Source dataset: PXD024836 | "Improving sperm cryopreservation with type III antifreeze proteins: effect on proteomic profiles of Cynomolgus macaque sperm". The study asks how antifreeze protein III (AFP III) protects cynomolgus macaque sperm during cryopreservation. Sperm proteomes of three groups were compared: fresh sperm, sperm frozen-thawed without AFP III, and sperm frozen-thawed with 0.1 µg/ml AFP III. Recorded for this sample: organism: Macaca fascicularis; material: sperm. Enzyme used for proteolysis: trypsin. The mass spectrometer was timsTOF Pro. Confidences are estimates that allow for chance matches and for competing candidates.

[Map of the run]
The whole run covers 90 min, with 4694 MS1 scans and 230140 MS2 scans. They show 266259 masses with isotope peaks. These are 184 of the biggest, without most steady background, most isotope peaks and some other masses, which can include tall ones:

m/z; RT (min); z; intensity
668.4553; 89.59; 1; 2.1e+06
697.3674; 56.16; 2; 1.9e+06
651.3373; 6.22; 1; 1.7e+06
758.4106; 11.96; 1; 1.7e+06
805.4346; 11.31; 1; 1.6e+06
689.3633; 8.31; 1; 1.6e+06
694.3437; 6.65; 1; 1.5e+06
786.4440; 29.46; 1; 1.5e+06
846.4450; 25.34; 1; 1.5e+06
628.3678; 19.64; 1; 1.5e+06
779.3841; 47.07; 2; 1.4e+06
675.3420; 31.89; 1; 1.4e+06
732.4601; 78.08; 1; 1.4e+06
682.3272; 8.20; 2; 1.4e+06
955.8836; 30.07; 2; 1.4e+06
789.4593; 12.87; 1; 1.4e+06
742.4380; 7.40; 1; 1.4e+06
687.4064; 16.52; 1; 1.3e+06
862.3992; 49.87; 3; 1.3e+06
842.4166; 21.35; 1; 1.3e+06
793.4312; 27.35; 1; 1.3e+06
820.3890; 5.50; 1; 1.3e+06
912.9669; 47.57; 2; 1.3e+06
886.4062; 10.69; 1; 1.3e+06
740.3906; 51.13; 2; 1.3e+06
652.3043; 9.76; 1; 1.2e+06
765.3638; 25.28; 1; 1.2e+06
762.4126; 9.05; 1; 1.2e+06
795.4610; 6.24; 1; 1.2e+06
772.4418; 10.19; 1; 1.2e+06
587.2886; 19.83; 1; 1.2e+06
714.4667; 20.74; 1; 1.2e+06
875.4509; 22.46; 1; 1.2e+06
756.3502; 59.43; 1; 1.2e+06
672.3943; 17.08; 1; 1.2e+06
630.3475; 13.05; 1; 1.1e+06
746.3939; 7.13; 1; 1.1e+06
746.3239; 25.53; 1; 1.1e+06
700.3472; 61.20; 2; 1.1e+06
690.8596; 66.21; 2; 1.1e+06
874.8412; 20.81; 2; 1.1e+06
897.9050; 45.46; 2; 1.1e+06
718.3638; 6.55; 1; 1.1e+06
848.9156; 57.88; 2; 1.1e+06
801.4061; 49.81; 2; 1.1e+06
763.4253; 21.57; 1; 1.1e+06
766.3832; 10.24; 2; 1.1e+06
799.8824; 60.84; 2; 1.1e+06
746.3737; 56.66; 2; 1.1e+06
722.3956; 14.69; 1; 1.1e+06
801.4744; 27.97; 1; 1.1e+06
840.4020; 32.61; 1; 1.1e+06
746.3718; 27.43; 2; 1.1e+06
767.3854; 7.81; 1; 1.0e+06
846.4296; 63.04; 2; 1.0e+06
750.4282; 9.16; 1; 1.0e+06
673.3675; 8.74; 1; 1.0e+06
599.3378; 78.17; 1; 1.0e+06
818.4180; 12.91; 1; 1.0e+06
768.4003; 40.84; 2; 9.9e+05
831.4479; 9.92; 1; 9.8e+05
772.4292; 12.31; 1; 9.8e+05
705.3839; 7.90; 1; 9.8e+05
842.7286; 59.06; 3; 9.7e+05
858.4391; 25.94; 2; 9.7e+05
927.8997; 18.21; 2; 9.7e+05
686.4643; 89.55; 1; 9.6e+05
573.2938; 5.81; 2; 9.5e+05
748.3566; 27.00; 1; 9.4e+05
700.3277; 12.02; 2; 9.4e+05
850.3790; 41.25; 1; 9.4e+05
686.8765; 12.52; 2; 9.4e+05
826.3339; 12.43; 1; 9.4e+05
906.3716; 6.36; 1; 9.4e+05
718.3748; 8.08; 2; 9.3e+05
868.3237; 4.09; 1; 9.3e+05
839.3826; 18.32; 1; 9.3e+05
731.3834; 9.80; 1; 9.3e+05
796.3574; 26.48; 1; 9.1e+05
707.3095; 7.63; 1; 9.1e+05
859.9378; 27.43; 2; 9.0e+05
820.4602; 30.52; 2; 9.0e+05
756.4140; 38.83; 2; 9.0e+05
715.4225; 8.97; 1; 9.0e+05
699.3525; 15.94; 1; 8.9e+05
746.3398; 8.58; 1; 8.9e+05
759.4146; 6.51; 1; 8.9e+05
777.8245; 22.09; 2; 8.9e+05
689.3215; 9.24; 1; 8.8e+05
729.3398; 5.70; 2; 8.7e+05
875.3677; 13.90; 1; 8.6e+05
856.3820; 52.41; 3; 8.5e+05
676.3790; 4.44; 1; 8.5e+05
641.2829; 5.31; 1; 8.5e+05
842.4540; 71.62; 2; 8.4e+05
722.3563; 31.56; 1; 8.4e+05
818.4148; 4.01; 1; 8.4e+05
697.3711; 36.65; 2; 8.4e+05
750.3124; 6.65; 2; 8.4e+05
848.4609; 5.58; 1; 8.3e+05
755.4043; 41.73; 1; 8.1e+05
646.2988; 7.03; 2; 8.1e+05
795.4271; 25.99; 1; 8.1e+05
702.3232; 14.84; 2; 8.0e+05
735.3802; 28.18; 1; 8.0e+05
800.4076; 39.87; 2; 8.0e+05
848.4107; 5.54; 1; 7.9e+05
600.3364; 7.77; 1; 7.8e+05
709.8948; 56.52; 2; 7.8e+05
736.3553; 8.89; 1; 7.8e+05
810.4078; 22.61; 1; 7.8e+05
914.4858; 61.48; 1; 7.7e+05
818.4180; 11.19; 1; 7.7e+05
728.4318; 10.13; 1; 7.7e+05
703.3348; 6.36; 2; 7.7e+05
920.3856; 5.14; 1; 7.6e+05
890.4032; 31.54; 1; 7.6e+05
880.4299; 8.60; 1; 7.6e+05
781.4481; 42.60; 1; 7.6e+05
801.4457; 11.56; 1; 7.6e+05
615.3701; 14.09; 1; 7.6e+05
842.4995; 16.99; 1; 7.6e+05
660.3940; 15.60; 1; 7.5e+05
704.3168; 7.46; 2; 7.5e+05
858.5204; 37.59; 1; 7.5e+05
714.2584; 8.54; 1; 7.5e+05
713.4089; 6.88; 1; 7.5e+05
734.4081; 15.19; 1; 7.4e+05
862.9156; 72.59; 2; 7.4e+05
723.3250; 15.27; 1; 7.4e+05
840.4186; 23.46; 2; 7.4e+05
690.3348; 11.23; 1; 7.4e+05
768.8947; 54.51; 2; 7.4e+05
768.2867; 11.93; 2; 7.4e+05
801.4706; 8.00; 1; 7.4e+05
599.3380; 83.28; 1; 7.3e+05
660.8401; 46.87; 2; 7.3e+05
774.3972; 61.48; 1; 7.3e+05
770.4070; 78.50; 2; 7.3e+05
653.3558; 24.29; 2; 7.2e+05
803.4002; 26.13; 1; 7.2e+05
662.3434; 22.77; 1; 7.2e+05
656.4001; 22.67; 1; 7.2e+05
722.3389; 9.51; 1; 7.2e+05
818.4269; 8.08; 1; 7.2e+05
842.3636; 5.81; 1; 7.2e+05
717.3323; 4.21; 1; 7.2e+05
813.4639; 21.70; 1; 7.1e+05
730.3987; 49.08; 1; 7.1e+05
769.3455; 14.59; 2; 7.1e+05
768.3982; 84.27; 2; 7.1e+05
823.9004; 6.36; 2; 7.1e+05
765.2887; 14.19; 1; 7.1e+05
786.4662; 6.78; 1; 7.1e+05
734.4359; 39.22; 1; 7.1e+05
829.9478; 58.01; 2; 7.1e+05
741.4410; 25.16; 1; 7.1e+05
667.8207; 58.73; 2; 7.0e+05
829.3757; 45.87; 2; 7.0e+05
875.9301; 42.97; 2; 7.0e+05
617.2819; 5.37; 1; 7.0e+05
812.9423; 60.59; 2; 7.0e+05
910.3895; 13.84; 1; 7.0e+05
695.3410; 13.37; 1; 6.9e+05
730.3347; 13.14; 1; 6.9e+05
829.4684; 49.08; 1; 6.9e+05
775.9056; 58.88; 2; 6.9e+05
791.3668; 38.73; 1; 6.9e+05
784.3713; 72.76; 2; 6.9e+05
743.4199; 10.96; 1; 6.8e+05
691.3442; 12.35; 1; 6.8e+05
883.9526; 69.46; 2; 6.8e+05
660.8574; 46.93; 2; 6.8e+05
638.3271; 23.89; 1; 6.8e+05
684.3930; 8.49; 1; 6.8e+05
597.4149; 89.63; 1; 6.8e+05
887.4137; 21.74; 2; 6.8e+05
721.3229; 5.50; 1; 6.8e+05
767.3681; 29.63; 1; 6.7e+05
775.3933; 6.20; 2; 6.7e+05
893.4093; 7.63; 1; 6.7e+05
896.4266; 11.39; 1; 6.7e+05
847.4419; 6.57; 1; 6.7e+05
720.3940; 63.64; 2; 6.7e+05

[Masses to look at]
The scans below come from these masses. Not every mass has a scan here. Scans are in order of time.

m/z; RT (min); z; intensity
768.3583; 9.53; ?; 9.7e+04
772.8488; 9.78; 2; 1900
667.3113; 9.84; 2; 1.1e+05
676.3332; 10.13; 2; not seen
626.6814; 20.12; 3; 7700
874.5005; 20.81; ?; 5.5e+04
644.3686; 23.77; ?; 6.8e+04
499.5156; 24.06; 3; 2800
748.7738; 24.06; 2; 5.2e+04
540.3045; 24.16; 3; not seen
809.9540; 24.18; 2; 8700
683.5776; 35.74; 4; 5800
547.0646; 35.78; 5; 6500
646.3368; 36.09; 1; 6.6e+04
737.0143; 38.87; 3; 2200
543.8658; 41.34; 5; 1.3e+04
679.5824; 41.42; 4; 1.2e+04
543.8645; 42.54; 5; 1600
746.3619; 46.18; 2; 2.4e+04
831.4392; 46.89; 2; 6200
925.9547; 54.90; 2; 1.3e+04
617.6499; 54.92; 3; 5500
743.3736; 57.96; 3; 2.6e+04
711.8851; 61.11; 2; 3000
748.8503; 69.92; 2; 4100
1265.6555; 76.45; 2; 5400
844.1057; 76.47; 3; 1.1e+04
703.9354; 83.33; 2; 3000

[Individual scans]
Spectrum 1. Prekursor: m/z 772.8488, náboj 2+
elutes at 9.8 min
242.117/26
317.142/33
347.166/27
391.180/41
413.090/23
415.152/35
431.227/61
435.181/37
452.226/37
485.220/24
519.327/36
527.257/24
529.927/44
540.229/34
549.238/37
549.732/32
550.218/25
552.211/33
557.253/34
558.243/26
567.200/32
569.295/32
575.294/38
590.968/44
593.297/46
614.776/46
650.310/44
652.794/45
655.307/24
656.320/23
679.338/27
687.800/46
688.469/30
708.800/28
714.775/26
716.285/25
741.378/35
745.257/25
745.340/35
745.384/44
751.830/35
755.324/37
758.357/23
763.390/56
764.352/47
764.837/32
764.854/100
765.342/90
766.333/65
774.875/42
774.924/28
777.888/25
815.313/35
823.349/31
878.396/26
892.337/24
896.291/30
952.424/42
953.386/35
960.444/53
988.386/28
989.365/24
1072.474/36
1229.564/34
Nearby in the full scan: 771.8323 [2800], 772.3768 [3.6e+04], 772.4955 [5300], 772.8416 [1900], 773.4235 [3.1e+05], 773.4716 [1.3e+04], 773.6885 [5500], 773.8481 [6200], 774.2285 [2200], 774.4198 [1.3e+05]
Ranked matches:
1. GSTALYWAC(cam)HGGHK 0.50
Fragment assignments:
317.142 → b4
549.732 → y9-NH3^2
558.243 → y9^2
593.297 → b6
614.776 → y10^2
650.310 → y11^2
764.352 → parent-NH3^2
766.333 → y7
952.424 → y8

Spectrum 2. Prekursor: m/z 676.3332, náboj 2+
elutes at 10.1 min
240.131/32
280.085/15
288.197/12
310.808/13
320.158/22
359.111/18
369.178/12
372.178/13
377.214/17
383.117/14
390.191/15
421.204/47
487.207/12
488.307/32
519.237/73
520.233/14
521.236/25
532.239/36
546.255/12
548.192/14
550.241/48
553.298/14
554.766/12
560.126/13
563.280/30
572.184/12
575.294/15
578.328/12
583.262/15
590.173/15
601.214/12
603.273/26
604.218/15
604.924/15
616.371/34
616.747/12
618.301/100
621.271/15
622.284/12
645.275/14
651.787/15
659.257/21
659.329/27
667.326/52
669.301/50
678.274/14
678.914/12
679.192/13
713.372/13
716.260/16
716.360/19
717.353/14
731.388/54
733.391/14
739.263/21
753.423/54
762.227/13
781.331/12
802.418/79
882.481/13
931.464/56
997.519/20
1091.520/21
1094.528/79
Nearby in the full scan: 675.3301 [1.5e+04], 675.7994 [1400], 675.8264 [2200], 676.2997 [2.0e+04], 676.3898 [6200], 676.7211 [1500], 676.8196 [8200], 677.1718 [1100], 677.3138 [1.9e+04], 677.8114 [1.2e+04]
Ranked matches:
1. EKYEAIVEENK 0.99
Fragment assignments:
240.131 → b2-H2O
372.178 → y3-H2O
390.191 → y3
421.204 → b3
519.237 → y4
532.239 → b4-H2O
546.255 → b9^2
550.241 → b4
603.273 → b5-H2O
618.301 → y5
621.271 → b5
667.326 → parent-H2O^2
713.372 → y6-H2O
716.360 → b6-H2O
731.388 → y6
802.418 → y7
931.464 → y8
1091.520 → b9
1094.528 → y9

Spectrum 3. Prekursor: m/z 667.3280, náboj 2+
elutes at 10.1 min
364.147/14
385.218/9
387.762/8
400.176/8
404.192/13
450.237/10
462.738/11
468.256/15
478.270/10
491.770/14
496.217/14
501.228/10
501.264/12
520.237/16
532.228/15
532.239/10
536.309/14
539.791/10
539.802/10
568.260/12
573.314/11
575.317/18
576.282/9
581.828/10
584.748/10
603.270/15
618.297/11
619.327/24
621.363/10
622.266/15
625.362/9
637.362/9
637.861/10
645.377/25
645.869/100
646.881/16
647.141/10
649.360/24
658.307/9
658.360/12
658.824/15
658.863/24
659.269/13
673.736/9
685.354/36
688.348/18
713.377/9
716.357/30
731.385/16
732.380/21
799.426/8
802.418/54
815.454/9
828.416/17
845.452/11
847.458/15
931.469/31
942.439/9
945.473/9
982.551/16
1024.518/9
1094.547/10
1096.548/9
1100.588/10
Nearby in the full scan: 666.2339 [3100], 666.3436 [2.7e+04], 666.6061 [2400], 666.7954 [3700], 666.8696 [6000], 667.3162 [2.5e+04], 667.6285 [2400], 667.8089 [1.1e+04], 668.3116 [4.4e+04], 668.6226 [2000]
Ranked matches:
1. (pyro)-EKYEAIVEENK 0.50
Fragment assignments:
364.147 → internal-YEA
501.228 → y4-H2O
532.239 → b4
603.270 → b5
618.297 → y5
658.824 → parent-NH3^2
713.377 → y6-H2O
716.357 → b6
731.385 → y6
802.418 → y7
931.469 → y8
1094.547 → y9

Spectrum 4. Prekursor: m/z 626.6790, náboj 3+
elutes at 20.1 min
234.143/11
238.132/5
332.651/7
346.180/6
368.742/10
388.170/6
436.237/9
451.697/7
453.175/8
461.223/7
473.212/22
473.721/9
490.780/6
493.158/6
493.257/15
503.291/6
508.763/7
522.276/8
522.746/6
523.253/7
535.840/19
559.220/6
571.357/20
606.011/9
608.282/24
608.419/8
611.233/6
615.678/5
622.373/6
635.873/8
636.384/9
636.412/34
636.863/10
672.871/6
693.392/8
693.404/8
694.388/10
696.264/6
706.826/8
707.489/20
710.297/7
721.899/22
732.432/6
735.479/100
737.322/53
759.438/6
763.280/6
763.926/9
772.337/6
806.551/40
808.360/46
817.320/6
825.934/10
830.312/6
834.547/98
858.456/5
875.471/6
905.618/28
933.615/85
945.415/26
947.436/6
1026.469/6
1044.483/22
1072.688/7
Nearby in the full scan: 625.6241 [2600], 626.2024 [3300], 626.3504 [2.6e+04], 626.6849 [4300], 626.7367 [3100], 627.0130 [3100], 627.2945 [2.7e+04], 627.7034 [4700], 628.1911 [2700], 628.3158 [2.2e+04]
Ranked matches:
1. VLRPGLVVVHAEDGTTSK 0.99
Fragment assignments:
234.143 → y2
436.237 → y4
473.212 → y9^2
493.257 → y5
522.746 → y10^2
535.840 → b10^2
571.357 → b11^2
608.282 → y6
608.419 → a6
635.873 → b12^2
636.412 → b6
693.392 → b13^2
707.489 → a7
721.899 → b14^2
735.479 → b7
737.322 → y7
806.551 → a8
808.360 → y8
834.547 → b8
905.618 → a9
933.615 → b9
945.415 → y9
1026.469 → y10-H2O
1044.483 → y10

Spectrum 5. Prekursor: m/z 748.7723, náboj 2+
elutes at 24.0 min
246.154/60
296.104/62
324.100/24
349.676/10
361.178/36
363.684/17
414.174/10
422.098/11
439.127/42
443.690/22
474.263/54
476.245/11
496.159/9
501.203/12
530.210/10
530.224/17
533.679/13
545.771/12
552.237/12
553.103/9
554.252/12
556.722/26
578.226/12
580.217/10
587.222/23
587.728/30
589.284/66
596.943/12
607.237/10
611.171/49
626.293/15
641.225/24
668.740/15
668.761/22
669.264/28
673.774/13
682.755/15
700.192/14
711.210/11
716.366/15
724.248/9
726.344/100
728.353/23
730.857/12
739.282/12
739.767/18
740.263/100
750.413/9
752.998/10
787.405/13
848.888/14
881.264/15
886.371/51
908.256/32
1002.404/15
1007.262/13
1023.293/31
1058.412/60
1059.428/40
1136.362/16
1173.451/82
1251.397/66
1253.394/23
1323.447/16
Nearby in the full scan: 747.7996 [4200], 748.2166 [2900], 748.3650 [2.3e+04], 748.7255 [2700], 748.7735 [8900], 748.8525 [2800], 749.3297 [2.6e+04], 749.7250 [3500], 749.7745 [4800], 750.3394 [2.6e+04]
Ranked matches:
1. C(cam)YDGDC(cam)HDLDAR 0.99
Fragment assignments:
246.154 → y2
296.104 → a2
324.100 → b2
361.178 → y3
363.684 → y6^2
439.127 → b3
443.690 → y7^2
474.263 → y4
501.203 → y8^2
578.226 → y10-H2O^2
587.222 → y10^2
587.728 → y10^2 isotope
589.284 → y5
611.171 → b5
668.761 → y11^2
669.264 → y11^2 isotope
726.344 → y6
739.767 → parent-H2O^2
740.263 → parent-NH3^2
886.371 → y7
908.256 → b7
1023.293 → b8
1058.412 → y9
1136.362 → b9
1173.451 → y10
1251.397 → b10

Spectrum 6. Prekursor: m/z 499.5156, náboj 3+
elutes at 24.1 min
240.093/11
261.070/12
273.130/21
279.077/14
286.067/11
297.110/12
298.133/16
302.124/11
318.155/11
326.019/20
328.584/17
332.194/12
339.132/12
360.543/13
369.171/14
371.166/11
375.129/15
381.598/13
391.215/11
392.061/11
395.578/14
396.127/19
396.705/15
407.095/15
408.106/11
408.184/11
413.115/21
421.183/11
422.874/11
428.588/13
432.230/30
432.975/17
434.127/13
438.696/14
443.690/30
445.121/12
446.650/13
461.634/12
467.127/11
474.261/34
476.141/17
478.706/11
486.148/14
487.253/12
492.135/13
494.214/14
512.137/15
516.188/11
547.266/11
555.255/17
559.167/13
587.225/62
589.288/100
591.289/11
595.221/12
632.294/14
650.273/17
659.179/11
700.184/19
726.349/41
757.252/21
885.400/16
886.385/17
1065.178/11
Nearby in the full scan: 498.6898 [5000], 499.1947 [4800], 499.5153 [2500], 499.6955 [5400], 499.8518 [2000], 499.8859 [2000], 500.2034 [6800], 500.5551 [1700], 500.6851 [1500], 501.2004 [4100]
The same neutral mass as scan 5, in a different charge state and at about the same time. Shared peaks include scan 5's y4, y5, y6, y7^2 and y10^2.
Ranked matches:
1. C(cam)YDGDC(cam)HDLDAR 0.90
Fragment assignments:
443.690 → y7^2
474.261 → y4
587.225 → y10^2
589.288 → y5
726.349 → y6

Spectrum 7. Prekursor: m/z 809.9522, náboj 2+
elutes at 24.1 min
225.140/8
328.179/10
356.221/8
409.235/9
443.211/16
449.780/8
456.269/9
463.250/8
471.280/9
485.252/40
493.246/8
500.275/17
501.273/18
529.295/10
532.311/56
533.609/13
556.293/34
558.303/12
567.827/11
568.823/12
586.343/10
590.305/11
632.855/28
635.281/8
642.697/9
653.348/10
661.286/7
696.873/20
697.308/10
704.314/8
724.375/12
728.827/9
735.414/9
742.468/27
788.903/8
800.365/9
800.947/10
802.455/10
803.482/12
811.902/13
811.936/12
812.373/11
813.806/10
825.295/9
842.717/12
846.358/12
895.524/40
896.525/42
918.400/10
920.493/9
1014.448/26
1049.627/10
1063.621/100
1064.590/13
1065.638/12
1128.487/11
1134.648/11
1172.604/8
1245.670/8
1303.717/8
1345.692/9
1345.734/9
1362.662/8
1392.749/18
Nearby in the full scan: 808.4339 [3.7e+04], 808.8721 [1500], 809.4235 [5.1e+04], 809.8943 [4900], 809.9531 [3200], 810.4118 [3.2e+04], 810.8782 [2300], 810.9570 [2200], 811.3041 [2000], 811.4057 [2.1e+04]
Ranked matches:
1. IIEEAPAPGIKPEVR 0.99
Fragment assignments:
356.221 → b3
443.211 → internal-IEEA
485.252 → b4
500.275 → y4
532.311 → y10^2
556.293 → b5
567.827 → y11^2
653.348 → b6
696.873 → y13^2
724.375 → b7
800.947 → parent-H2O^2
895.524 → y8
896.525 → y8 isotope
1063.621 → y10
1134.648 → y11
1245.670 → y12-H2O
1345.734 → b13
1392.749 → y13

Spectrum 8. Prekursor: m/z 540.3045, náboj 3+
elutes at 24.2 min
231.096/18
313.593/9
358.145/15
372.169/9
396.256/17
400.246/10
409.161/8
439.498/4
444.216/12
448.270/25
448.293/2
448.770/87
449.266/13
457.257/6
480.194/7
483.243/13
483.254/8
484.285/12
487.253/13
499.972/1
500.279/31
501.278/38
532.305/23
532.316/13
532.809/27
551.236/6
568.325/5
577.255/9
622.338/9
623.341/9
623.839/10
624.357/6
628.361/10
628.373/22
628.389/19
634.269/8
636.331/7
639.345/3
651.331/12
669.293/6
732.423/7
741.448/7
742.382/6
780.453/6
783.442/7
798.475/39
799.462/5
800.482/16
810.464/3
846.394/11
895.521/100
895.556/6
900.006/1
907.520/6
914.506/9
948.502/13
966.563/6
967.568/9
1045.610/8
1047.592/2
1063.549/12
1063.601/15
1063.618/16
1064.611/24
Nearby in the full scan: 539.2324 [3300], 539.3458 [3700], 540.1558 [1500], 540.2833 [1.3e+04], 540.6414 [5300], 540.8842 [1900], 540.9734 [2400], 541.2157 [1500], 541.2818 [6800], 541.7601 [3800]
The same neutral mass as scan 7, at another charge and at about the same time. The peaks in common include that scan's y4, y8, y10 and y10^2.
Ranked matches:
1. IIEEAPAPGIKPEVR 0.99
Fragment assignments:
396.256 → internal-PGIK
448.270 → y8^2
483.254 → y4-NH3
500.279 → y4
532.316 → y10^2
623.341 → y12-H2O^2
623.839 → y12-NH3^2
628.373 → y5
741.448 → y6
780.453 → y7-H2O
798.475 → y7
895.521 → y8
966.563 → y9
1045.610 → y10-H2O
1063.618 → y10

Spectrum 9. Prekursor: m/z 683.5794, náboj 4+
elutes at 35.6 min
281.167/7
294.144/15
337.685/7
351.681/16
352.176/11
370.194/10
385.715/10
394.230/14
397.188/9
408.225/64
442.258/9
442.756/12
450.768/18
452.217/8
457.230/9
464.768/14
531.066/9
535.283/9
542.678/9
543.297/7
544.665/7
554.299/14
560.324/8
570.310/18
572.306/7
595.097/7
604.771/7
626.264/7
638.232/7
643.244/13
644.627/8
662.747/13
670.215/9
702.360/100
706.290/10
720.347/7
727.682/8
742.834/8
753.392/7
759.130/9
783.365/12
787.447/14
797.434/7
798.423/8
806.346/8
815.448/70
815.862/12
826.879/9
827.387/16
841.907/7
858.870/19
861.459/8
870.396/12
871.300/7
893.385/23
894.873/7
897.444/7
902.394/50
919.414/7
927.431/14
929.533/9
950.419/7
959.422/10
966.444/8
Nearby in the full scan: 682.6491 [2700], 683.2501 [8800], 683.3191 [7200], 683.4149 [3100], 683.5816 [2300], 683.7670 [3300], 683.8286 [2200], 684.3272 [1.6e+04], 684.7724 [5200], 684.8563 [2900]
Ranked matches:
1. HLHSLNLLSSEGGSHEHDINFLM(ox)K 0.90
Fragment assignments:
294.144 → y2
351.681 → b6^2
370.194 → b3-H2O
408.225 → b7^2
452.217 → internal-HSLN
457.230 → b4-H2O
464.768 → b8^2
554.299 → y4
570.310 → b5-H2O
702.360 → b6
787.447 → a7
797.434 → b7-H2O
798.423 → b7-NH3
806.346 → y14-H2O^2
815.448 → b7
826.879 → y15-CH4SO^2
827.387 → y15-CH4SO^2 isotope
858.870 → y15^2
870.396 → y16-CH4SO^2
893.385 → y16-H2O^2
902.394 → y16^2
950.419 → y17-NH3^2

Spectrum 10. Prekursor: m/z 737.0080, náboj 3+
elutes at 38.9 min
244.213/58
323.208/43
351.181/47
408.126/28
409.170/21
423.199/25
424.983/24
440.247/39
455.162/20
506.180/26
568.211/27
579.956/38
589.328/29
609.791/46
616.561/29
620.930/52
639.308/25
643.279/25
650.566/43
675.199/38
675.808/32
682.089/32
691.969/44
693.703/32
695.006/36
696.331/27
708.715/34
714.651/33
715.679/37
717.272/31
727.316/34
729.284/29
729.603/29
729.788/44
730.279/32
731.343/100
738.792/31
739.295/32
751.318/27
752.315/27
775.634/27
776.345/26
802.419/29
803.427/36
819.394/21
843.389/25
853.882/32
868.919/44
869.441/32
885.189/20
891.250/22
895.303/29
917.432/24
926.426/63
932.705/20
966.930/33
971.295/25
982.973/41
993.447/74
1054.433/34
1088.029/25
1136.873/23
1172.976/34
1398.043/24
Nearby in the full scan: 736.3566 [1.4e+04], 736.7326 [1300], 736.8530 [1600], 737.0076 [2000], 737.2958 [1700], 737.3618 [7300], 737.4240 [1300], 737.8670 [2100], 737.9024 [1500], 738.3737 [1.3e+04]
Ranked matches:
1. EDLDVYKEHYDNLLAEDK 0.90
Fragment assignments:
423.199 → b7-H2O^2
731.343 → parent-NH3^3
752.315 → b12-H2O^2
802.419 → y7
819.394 → y13^2
868.919 → y14^2
917.432 → y15-H2O^2
926.426 → y15^2
982.973 → y16^2

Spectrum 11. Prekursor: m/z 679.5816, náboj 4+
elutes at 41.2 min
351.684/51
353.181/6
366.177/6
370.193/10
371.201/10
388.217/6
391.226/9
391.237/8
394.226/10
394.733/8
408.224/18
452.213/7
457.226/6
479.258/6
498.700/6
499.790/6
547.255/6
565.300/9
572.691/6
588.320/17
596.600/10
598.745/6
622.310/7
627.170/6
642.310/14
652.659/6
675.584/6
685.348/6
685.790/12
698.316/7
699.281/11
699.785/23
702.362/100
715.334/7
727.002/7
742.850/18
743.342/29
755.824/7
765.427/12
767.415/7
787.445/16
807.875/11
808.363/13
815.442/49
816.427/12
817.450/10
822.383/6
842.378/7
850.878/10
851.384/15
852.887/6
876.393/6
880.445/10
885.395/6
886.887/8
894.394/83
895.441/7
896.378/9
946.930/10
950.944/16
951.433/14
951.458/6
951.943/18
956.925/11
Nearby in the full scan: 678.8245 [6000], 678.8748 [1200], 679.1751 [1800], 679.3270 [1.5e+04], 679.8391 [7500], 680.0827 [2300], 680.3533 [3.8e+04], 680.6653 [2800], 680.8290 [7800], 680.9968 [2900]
Against scan 9, this peptide measures about 15.99 Da lighter. Shared peaks include that scan's b6, b6^2, b7 and b7^2. Moved by the same mass, divided by the ion's charge: that scan's y15^2 to 850.878, y16^2 to 894.394.
Ranked matches:
1. HLHSLNLLSSEGGSHEHDINFLMK 0.90
Fragment assignments:
351.684 → b6^2
366.177 → internal-HDI
370.193 → b3-H2O
391.237 → y3
408.224 → b7^2
457.226 → b4-H2O
588.320 → b5
596.600 → y16^3
642.310 → y10^2
685.348 → b6-NH3
702.362 → b6
742.850 → y13^2
765.427 → y6
787.445 → a7
815.442 → b7
822.383 → y22^3
842.378 → y15-NH3^2
850.878 → y15^2
851.384 → y15^2 isotope
880.445 → y7
885.395 → y16-H2O^2
894.394 → y16^2
950.944 → y17^2

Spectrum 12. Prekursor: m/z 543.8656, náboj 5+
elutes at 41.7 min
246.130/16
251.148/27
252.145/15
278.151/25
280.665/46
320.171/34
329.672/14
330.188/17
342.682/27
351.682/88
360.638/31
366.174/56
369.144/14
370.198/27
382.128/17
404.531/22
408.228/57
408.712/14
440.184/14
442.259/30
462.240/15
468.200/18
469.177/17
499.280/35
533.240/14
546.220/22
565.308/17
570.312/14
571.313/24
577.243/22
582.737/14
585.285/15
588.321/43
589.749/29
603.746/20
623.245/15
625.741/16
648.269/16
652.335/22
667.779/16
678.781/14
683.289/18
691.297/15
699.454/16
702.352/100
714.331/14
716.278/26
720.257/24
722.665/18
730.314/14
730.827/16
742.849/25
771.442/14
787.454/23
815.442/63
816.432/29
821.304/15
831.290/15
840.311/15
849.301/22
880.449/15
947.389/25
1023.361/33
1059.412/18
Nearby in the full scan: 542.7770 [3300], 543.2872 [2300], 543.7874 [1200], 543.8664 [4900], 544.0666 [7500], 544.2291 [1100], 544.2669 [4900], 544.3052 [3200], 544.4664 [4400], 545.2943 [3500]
Same neutral mass as scan 11, at another charge and at about the same time. Shared peaks include that scan's b5, b6, b6^2, b7, b7^2, y7 and y13^2.
Ranked matches:
1. HLHSLNLLSSEGGSHEHDINFLMK 0.90
Fragment assignments:
251.148 → b2
278.151 → y2
342.682 → b6-H2O^2
351.682 → b6^2
366.174 → internal-HDI
370.198 → b3-H2O
408.228 → b7^2
499.280 → b9-H2O^2
570.312 → b5-H2O
588.321 → b5
652.335 → y5
702.352 → b6
714.331 → y12^2
742.849 → y13^2
787.454 → a7
815.442 → b7
880.449 → y7

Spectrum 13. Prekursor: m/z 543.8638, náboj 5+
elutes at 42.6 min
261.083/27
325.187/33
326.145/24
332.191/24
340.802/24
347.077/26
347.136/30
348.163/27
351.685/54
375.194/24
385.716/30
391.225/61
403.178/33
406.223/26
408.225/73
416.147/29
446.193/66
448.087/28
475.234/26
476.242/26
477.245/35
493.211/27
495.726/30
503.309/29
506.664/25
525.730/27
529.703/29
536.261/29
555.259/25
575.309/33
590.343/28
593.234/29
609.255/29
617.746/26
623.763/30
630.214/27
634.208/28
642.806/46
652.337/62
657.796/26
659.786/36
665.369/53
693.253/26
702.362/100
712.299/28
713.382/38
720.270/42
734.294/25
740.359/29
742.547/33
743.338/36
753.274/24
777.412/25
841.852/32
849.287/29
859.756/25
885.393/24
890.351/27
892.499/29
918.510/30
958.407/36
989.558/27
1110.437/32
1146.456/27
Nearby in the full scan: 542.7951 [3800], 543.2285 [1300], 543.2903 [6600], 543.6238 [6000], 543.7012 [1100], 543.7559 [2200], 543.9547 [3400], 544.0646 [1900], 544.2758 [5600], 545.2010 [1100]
The same precursor as scan 12. Recurring here: scan 12's b6, b6^2, b7^2 and y5.
Ranked matches:
1. HLHSLNLLSSEGGSHEHDINFLMK 0.60
Fragment assignments:
351.685 → b6^2
408.225 → b7^2
475.234 → b4
652.337 → y5
702.362 → b6
885.393 → y16-H2O^2

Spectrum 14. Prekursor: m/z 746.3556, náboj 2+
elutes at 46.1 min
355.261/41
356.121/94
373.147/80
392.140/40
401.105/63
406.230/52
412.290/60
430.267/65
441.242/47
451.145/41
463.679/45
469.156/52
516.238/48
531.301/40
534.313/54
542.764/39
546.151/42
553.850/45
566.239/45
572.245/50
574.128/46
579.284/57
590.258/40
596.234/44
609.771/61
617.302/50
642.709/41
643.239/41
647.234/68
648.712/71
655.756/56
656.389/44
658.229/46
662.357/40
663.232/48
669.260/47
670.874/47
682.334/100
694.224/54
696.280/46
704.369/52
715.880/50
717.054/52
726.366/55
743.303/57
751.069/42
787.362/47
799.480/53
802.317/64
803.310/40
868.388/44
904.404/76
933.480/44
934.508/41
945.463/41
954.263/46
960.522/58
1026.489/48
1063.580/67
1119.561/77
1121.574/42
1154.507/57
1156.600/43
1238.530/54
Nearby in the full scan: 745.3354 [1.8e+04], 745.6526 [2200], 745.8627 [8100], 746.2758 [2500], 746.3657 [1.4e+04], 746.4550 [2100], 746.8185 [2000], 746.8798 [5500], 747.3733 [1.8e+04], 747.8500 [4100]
Ranked matches: no peptide assigned

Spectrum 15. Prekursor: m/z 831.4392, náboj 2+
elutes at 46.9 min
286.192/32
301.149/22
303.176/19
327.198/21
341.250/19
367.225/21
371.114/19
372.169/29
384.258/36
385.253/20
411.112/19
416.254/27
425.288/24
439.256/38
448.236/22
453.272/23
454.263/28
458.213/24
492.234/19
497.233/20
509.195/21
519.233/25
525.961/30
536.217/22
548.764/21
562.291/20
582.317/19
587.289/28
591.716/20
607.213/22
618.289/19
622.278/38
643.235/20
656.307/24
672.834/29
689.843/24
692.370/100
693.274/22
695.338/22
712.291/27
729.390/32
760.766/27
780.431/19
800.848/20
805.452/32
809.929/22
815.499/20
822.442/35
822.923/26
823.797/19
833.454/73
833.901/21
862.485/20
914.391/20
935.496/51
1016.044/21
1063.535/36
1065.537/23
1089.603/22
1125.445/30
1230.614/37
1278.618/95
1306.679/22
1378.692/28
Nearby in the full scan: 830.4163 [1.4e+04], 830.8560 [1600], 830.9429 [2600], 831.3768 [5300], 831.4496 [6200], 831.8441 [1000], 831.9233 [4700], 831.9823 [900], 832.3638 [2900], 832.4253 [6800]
Ranked matches:
1. K(carb)LVSQEEIEFIQR 0.90
Fragment assignments:
303.176 → y2
384.258 → b3
416.254 → y3
454.263 → b4-NH3
582.317 → b5-NH3
587.289 → y9-H2O^2
692.370 → y5
805.452 → y6
822.442 → parent-H2O^2
822.923 → parent-NH3^2
1063.535 → y8
1278.618 → y10

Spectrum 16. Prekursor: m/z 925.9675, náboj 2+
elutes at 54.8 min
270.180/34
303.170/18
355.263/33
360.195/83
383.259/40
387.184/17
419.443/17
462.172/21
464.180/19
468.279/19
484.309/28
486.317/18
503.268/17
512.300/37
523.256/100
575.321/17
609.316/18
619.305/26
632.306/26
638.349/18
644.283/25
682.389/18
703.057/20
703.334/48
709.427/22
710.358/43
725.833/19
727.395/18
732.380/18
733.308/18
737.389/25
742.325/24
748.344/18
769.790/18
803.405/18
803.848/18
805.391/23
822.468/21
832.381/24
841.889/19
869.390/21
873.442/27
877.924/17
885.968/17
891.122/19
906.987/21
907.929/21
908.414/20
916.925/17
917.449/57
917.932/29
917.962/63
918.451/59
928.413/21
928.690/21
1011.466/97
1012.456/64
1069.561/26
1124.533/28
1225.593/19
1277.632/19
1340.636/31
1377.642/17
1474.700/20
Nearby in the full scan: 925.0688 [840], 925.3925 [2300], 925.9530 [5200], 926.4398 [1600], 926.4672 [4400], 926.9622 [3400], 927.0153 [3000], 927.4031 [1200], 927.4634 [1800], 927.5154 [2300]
Ranked matches:
1. VGLIENTLC(cam)NTLYGQR 0.99
Fragment assignments:
270.180 → b3
303.170 → y2
360.195 → y3
383.259 → b4
484.309 → a5
512.300 → b5
523.256 → y4
609.316 → b6-NH3
619.305 → y5-NH3
710.358 → b7-NH3
725.833 → y12-H2O^2
727.395 → b7
737.389 → y6
822.468 → b8-H2O
917.449 → parent-NH3^2
1011.466 → y8
1124.533 → y9
1225.593 → y10
1474.700 → b13-NH3

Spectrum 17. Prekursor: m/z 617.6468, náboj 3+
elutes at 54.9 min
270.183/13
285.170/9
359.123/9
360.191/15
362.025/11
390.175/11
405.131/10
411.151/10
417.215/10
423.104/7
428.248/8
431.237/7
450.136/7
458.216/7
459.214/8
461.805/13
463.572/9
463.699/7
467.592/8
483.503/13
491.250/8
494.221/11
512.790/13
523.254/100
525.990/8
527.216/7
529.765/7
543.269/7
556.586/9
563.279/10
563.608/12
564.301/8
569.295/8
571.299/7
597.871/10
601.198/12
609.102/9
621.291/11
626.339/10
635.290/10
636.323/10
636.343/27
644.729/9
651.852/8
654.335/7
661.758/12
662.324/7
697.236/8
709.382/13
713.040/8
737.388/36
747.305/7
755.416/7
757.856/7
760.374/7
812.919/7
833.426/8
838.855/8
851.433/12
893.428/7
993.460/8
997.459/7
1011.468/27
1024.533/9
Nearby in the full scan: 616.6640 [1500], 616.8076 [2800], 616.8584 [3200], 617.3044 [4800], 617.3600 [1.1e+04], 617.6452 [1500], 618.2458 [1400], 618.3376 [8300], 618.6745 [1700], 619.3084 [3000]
Same neutral mass as scan 16, at another charge and at about the same time. The peaks in common include scan 16's b3, y4, y6 and y8.
Ranked matches:
1. VGLIENTLC(cam)NTLYGQR 0.90
Fragment assignments:
270.183 → b3
360.191 → y6-H2O^2
417.215 → y7-H2O^2
523.254 → y4
626.339 → b6
636.343 → y5
709.382 → b7-H2O
737.388 → y6
833.426 → y7-H2O
851.433 → y7
993.460 → y8-H2O
1011.468 → y8

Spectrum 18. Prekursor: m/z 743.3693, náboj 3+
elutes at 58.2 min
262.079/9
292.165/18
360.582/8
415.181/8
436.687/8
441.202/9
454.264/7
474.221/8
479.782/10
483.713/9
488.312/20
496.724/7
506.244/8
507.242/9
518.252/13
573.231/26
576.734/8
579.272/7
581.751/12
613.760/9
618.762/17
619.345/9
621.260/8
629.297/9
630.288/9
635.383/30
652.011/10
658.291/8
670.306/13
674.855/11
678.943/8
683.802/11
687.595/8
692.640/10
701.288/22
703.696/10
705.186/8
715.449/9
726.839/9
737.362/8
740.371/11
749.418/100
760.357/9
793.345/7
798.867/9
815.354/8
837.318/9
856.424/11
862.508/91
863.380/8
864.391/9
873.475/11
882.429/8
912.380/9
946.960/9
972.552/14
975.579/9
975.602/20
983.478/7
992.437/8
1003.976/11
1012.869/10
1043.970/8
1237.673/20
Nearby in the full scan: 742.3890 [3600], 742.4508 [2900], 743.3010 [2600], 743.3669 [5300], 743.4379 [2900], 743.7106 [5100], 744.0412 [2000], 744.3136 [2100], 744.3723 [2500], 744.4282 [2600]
Ranked matches:
1. YKPEM(ox)QAQC(cam)TLINFLVTR 0.99
Fragment assignments:
292.165 → b2
479.782 → y8-NH3^2
488.312 → y4
496.724 → b8^2
518.252 → b4
573.231 → internal-PEM(ox)QA
576.734 → b9^2
618.762 → b10-NH3^2
635.383 → y5
683.802 → b11^2
701.288 → internal-PEM(ox)QAQ
737.362 → parent-H2O^3
749.418 → y6
793.345 → b6
862.508 → y7
864.391 → b7
975.602 → y8
992.437 → b8

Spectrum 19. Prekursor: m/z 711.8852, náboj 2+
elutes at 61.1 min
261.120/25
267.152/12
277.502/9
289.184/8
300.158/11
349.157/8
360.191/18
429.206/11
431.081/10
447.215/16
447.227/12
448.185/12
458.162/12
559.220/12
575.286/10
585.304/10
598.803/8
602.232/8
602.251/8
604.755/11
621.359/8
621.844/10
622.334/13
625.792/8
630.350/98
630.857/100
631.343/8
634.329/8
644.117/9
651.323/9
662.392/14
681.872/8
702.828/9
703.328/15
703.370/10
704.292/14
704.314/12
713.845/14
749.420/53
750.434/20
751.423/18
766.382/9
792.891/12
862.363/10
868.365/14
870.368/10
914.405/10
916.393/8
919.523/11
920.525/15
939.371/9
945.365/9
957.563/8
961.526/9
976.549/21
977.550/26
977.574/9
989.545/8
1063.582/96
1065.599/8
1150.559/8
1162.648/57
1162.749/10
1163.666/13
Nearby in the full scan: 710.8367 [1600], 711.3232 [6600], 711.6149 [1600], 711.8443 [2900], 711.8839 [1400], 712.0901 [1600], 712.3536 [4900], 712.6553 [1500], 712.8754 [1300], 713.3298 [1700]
Ranked matches:
1. YPVSGGLSNLLFR 0.99
Fragment assignments:
261.120 → b2
360.191 → b3
429.206 → b4-H2O
447.227 → b4
621.359 → y12-H2O^2
621.844 → y12-NH3^2
630.350 → y12^2
630.857 → y12^2 isotope
662.392 → y5
703.370 → parent-NH3^2
749.420 → y6
919.523 → y8
976.549 → y9
1063.582 → y10
1162.648 → y11

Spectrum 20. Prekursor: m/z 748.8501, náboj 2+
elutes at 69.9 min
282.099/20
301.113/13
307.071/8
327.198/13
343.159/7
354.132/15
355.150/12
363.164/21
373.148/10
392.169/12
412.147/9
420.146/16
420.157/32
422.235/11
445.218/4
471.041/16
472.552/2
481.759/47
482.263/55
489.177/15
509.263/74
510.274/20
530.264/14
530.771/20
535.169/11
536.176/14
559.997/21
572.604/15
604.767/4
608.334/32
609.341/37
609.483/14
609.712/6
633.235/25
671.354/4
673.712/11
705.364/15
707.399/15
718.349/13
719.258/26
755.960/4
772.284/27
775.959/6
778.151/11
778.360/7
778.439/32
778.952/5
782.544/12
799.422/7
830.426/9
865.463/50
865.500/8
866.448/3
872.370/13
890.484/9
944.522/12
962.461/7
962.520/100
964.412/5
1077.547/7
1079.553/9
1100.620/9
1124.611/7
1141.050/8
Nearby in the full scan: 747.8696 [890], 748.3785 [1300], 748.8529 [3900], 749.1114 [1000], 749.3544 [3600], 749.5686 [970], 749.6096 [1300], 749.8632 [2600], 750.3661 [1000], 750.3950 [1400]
Ranked matches:
1. C(pyrocam)YLDPSAVVSFQK 0.75
Fragment assignments:
307.071 → b2
363.164 → internal-SFQ
420.157 → b3
422.235 → y3
481.759 → y9^2
482.263 → y9^2 isotope
509.263 → y4
530.264 → y10-H2O^2
530.771 → y10-NH3^2
608.334 → y5
707.399 → y6
719.258 → b6
772.284 → b7-H2O
778.439 → y7
865.463 → y8
944.522 → y9-H2O
962.520 → y9
1077.547 → y10

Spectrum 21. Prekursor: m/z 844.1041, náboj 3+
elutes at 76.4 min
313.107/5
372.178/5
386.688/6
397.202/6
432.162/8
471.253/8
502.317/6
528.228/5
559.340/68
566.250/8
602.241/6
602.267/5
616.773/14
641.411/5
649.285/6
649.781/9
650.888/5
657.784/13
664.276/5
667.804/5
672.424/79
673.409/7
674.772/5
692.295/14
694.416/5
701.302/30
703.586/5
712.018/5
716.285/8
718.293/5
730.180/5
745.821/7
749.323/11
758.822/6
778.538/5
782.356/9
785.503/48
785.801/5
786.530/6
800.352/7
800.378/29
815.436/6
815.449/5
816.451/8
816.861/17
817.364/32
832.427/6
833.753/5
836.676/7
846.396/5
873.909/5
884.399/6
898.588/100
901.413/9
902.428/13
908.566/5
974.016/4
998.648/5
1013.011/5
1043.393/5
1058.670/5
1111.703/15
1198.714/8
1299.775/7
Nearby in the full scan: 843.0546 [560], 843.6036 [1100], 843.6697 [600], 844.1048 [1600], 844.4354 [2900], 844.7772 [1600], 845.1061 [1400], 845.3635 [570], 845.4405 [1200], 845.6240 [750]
Ranked matches:
1. VATAQDDVTGDGTTSNVLIIGELLK 0.90
Fragment assignments:
471.253 → b5
502.317 → y4
559.340 → y5
672.424 → y6
701.302 → b7
782.356 → b8-H2O
785.503 → y7
800.378 → b8
815.449 → y16^2
884.399 → b9-NH3
898.588 → y8
901.413 → b9
1111.703 → y10
1198.714 → y11
1299.775 → y12

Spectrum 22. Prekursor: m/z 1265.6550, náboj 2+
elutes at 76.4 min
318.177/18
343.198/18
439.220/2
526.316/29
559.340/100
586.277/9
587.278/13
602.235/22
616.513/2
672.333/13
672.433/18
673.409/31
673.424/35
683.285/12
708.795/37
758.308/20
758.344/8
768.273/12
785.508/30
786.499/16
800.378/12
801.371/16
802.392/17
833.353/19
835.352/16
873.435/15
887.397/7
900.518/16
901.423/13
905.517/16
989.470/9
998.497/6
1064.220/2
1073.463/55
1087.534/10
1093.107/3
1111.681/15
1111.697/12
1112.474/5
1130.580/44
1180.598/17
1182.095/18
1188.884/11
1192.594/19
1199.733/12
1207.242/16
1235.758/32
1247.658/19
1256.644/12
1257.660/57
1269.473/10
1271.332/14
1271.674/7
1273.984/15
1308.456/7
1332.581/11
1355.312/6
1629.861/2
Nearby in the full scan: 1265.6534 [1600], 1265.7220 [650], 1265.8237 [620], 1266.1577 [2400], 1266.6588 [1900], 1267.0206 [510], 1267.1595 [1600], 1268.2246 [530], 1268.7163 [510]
The same neutral mass as scan 21, at another charge and at about the same time. Shared peaks include scan 21's b8, b9, y5, y6, y7 and y10.
Ranked matches:
1. VATAQDDVTGDGTTSNVLIIGELLK 0.90
Fragment assignments:
343.198 → b4
559.340 → y5
586.277 → b6
672.433 → y6
683.285 → b7-H2O
785.508 → y7
800.378 → b8
901.423 → b9
1073.463 → b11
1111.697 → y10
1112.474 → b12-H2O
1180.598 → y23^2
1256.644 → parent-H2O^2
1332.581 → b14

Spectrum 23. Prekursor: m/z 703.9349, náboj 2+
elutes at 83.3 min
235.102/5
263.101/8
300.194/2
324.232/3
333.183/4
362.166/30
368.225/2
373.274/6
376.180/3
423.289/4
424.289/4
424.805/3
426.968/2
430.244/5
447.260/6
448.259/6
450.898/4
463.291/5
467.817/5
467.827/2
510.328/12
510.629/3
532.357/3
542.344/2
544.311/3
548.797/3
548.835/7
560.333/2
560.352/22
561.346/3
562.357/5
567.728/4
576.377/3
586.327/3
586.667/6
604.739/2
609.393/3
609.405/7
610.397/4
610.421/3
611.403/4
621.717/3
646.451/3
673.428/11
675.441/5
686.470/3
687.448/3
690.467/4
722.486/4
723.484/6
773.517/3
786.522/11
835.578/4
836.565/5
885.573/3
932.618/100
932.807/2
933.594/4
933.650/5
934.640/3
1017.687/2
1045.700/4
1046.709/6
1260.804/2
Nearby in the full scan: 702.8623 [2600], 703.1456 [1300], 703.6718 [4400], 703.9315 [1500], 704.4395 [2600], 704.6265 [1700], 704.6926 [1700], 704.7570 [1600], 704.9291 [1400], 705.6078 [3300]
Ranked matches:
1. FDVIPILVHLLK 0.99
Fragment assignments:
235.102 → a2
263.101 → b2
362.166 → b3
373.274 → y3
423.289 → internal-VIPI
510.328 → y4
560.352 → internal-PILVH
609.405 → y5
673.428 → internal-PILVHL
722.486 → y6
835.578 → y7
932.618 → y8
1045.700 → y9

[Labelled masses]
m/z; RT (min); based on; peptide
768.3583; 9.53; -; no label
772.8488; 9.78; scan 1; GSTALYWAC(cam)HGGHK (uncertain)
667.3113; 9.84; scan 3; (pyro)-EKYEAIVEENK (only a guess)
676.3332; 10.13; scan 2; EKYEAIVEENK
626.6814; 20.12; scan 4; VLRPGLVVVHAEDGTTSK
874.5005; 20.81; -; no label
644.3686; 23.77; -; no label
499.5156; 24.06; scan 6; C(cam)YDGDC(cam)HDLDAR
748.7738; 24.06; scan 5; C(cam)YDGDC(cam)HDLDAR
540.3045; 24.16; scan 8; IIEEAPAPGIKPEVR
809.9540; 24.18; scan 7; IIEEAPAPGIKPEVR
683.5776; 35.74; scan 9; HLHSLNLLSSEGGSHEHDINFLM(ox)K
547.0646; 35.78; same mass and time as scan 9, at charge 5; HLHSLNLLSSEGGSHEHDINFLM(ox)K
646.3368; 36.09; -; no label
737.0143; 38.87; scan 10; EDLDVYKEHYDNLLAEDK
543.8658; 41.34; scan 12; HLHSLNLLSSEGGSHEHDINFLMK
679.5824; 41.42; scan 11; HLHSLNLLSSEGGSHEHDINFLMK
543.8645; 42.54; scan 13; HLHSLNLLSSEGGSHEHDINFLMK (uncertain)
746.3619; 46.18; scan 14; no label
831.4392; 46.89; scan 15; K(carb)LVSQEEIEFIQR
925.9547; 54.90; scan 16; VGLIENTLC(cam)NTLYGQR
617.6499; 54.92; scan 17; VGLIENTLC(cam)NTLYGQR
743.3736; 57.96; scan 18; YKPEM(ox)QAQC(cam)TLINFLVTR
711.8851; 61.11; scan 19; YPVSGGLSNLLFR
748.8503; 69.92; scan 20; C(pyrocam)YLDPSAVVSFQK (uncertain)
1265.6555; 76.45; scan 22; VATAQDDVTGDGTTSNVLIIGELLK
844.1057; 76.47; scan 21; VATAQDDVTGDGTTSNVLIIGELLK
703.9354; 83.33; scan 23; FDVIPILVHLLK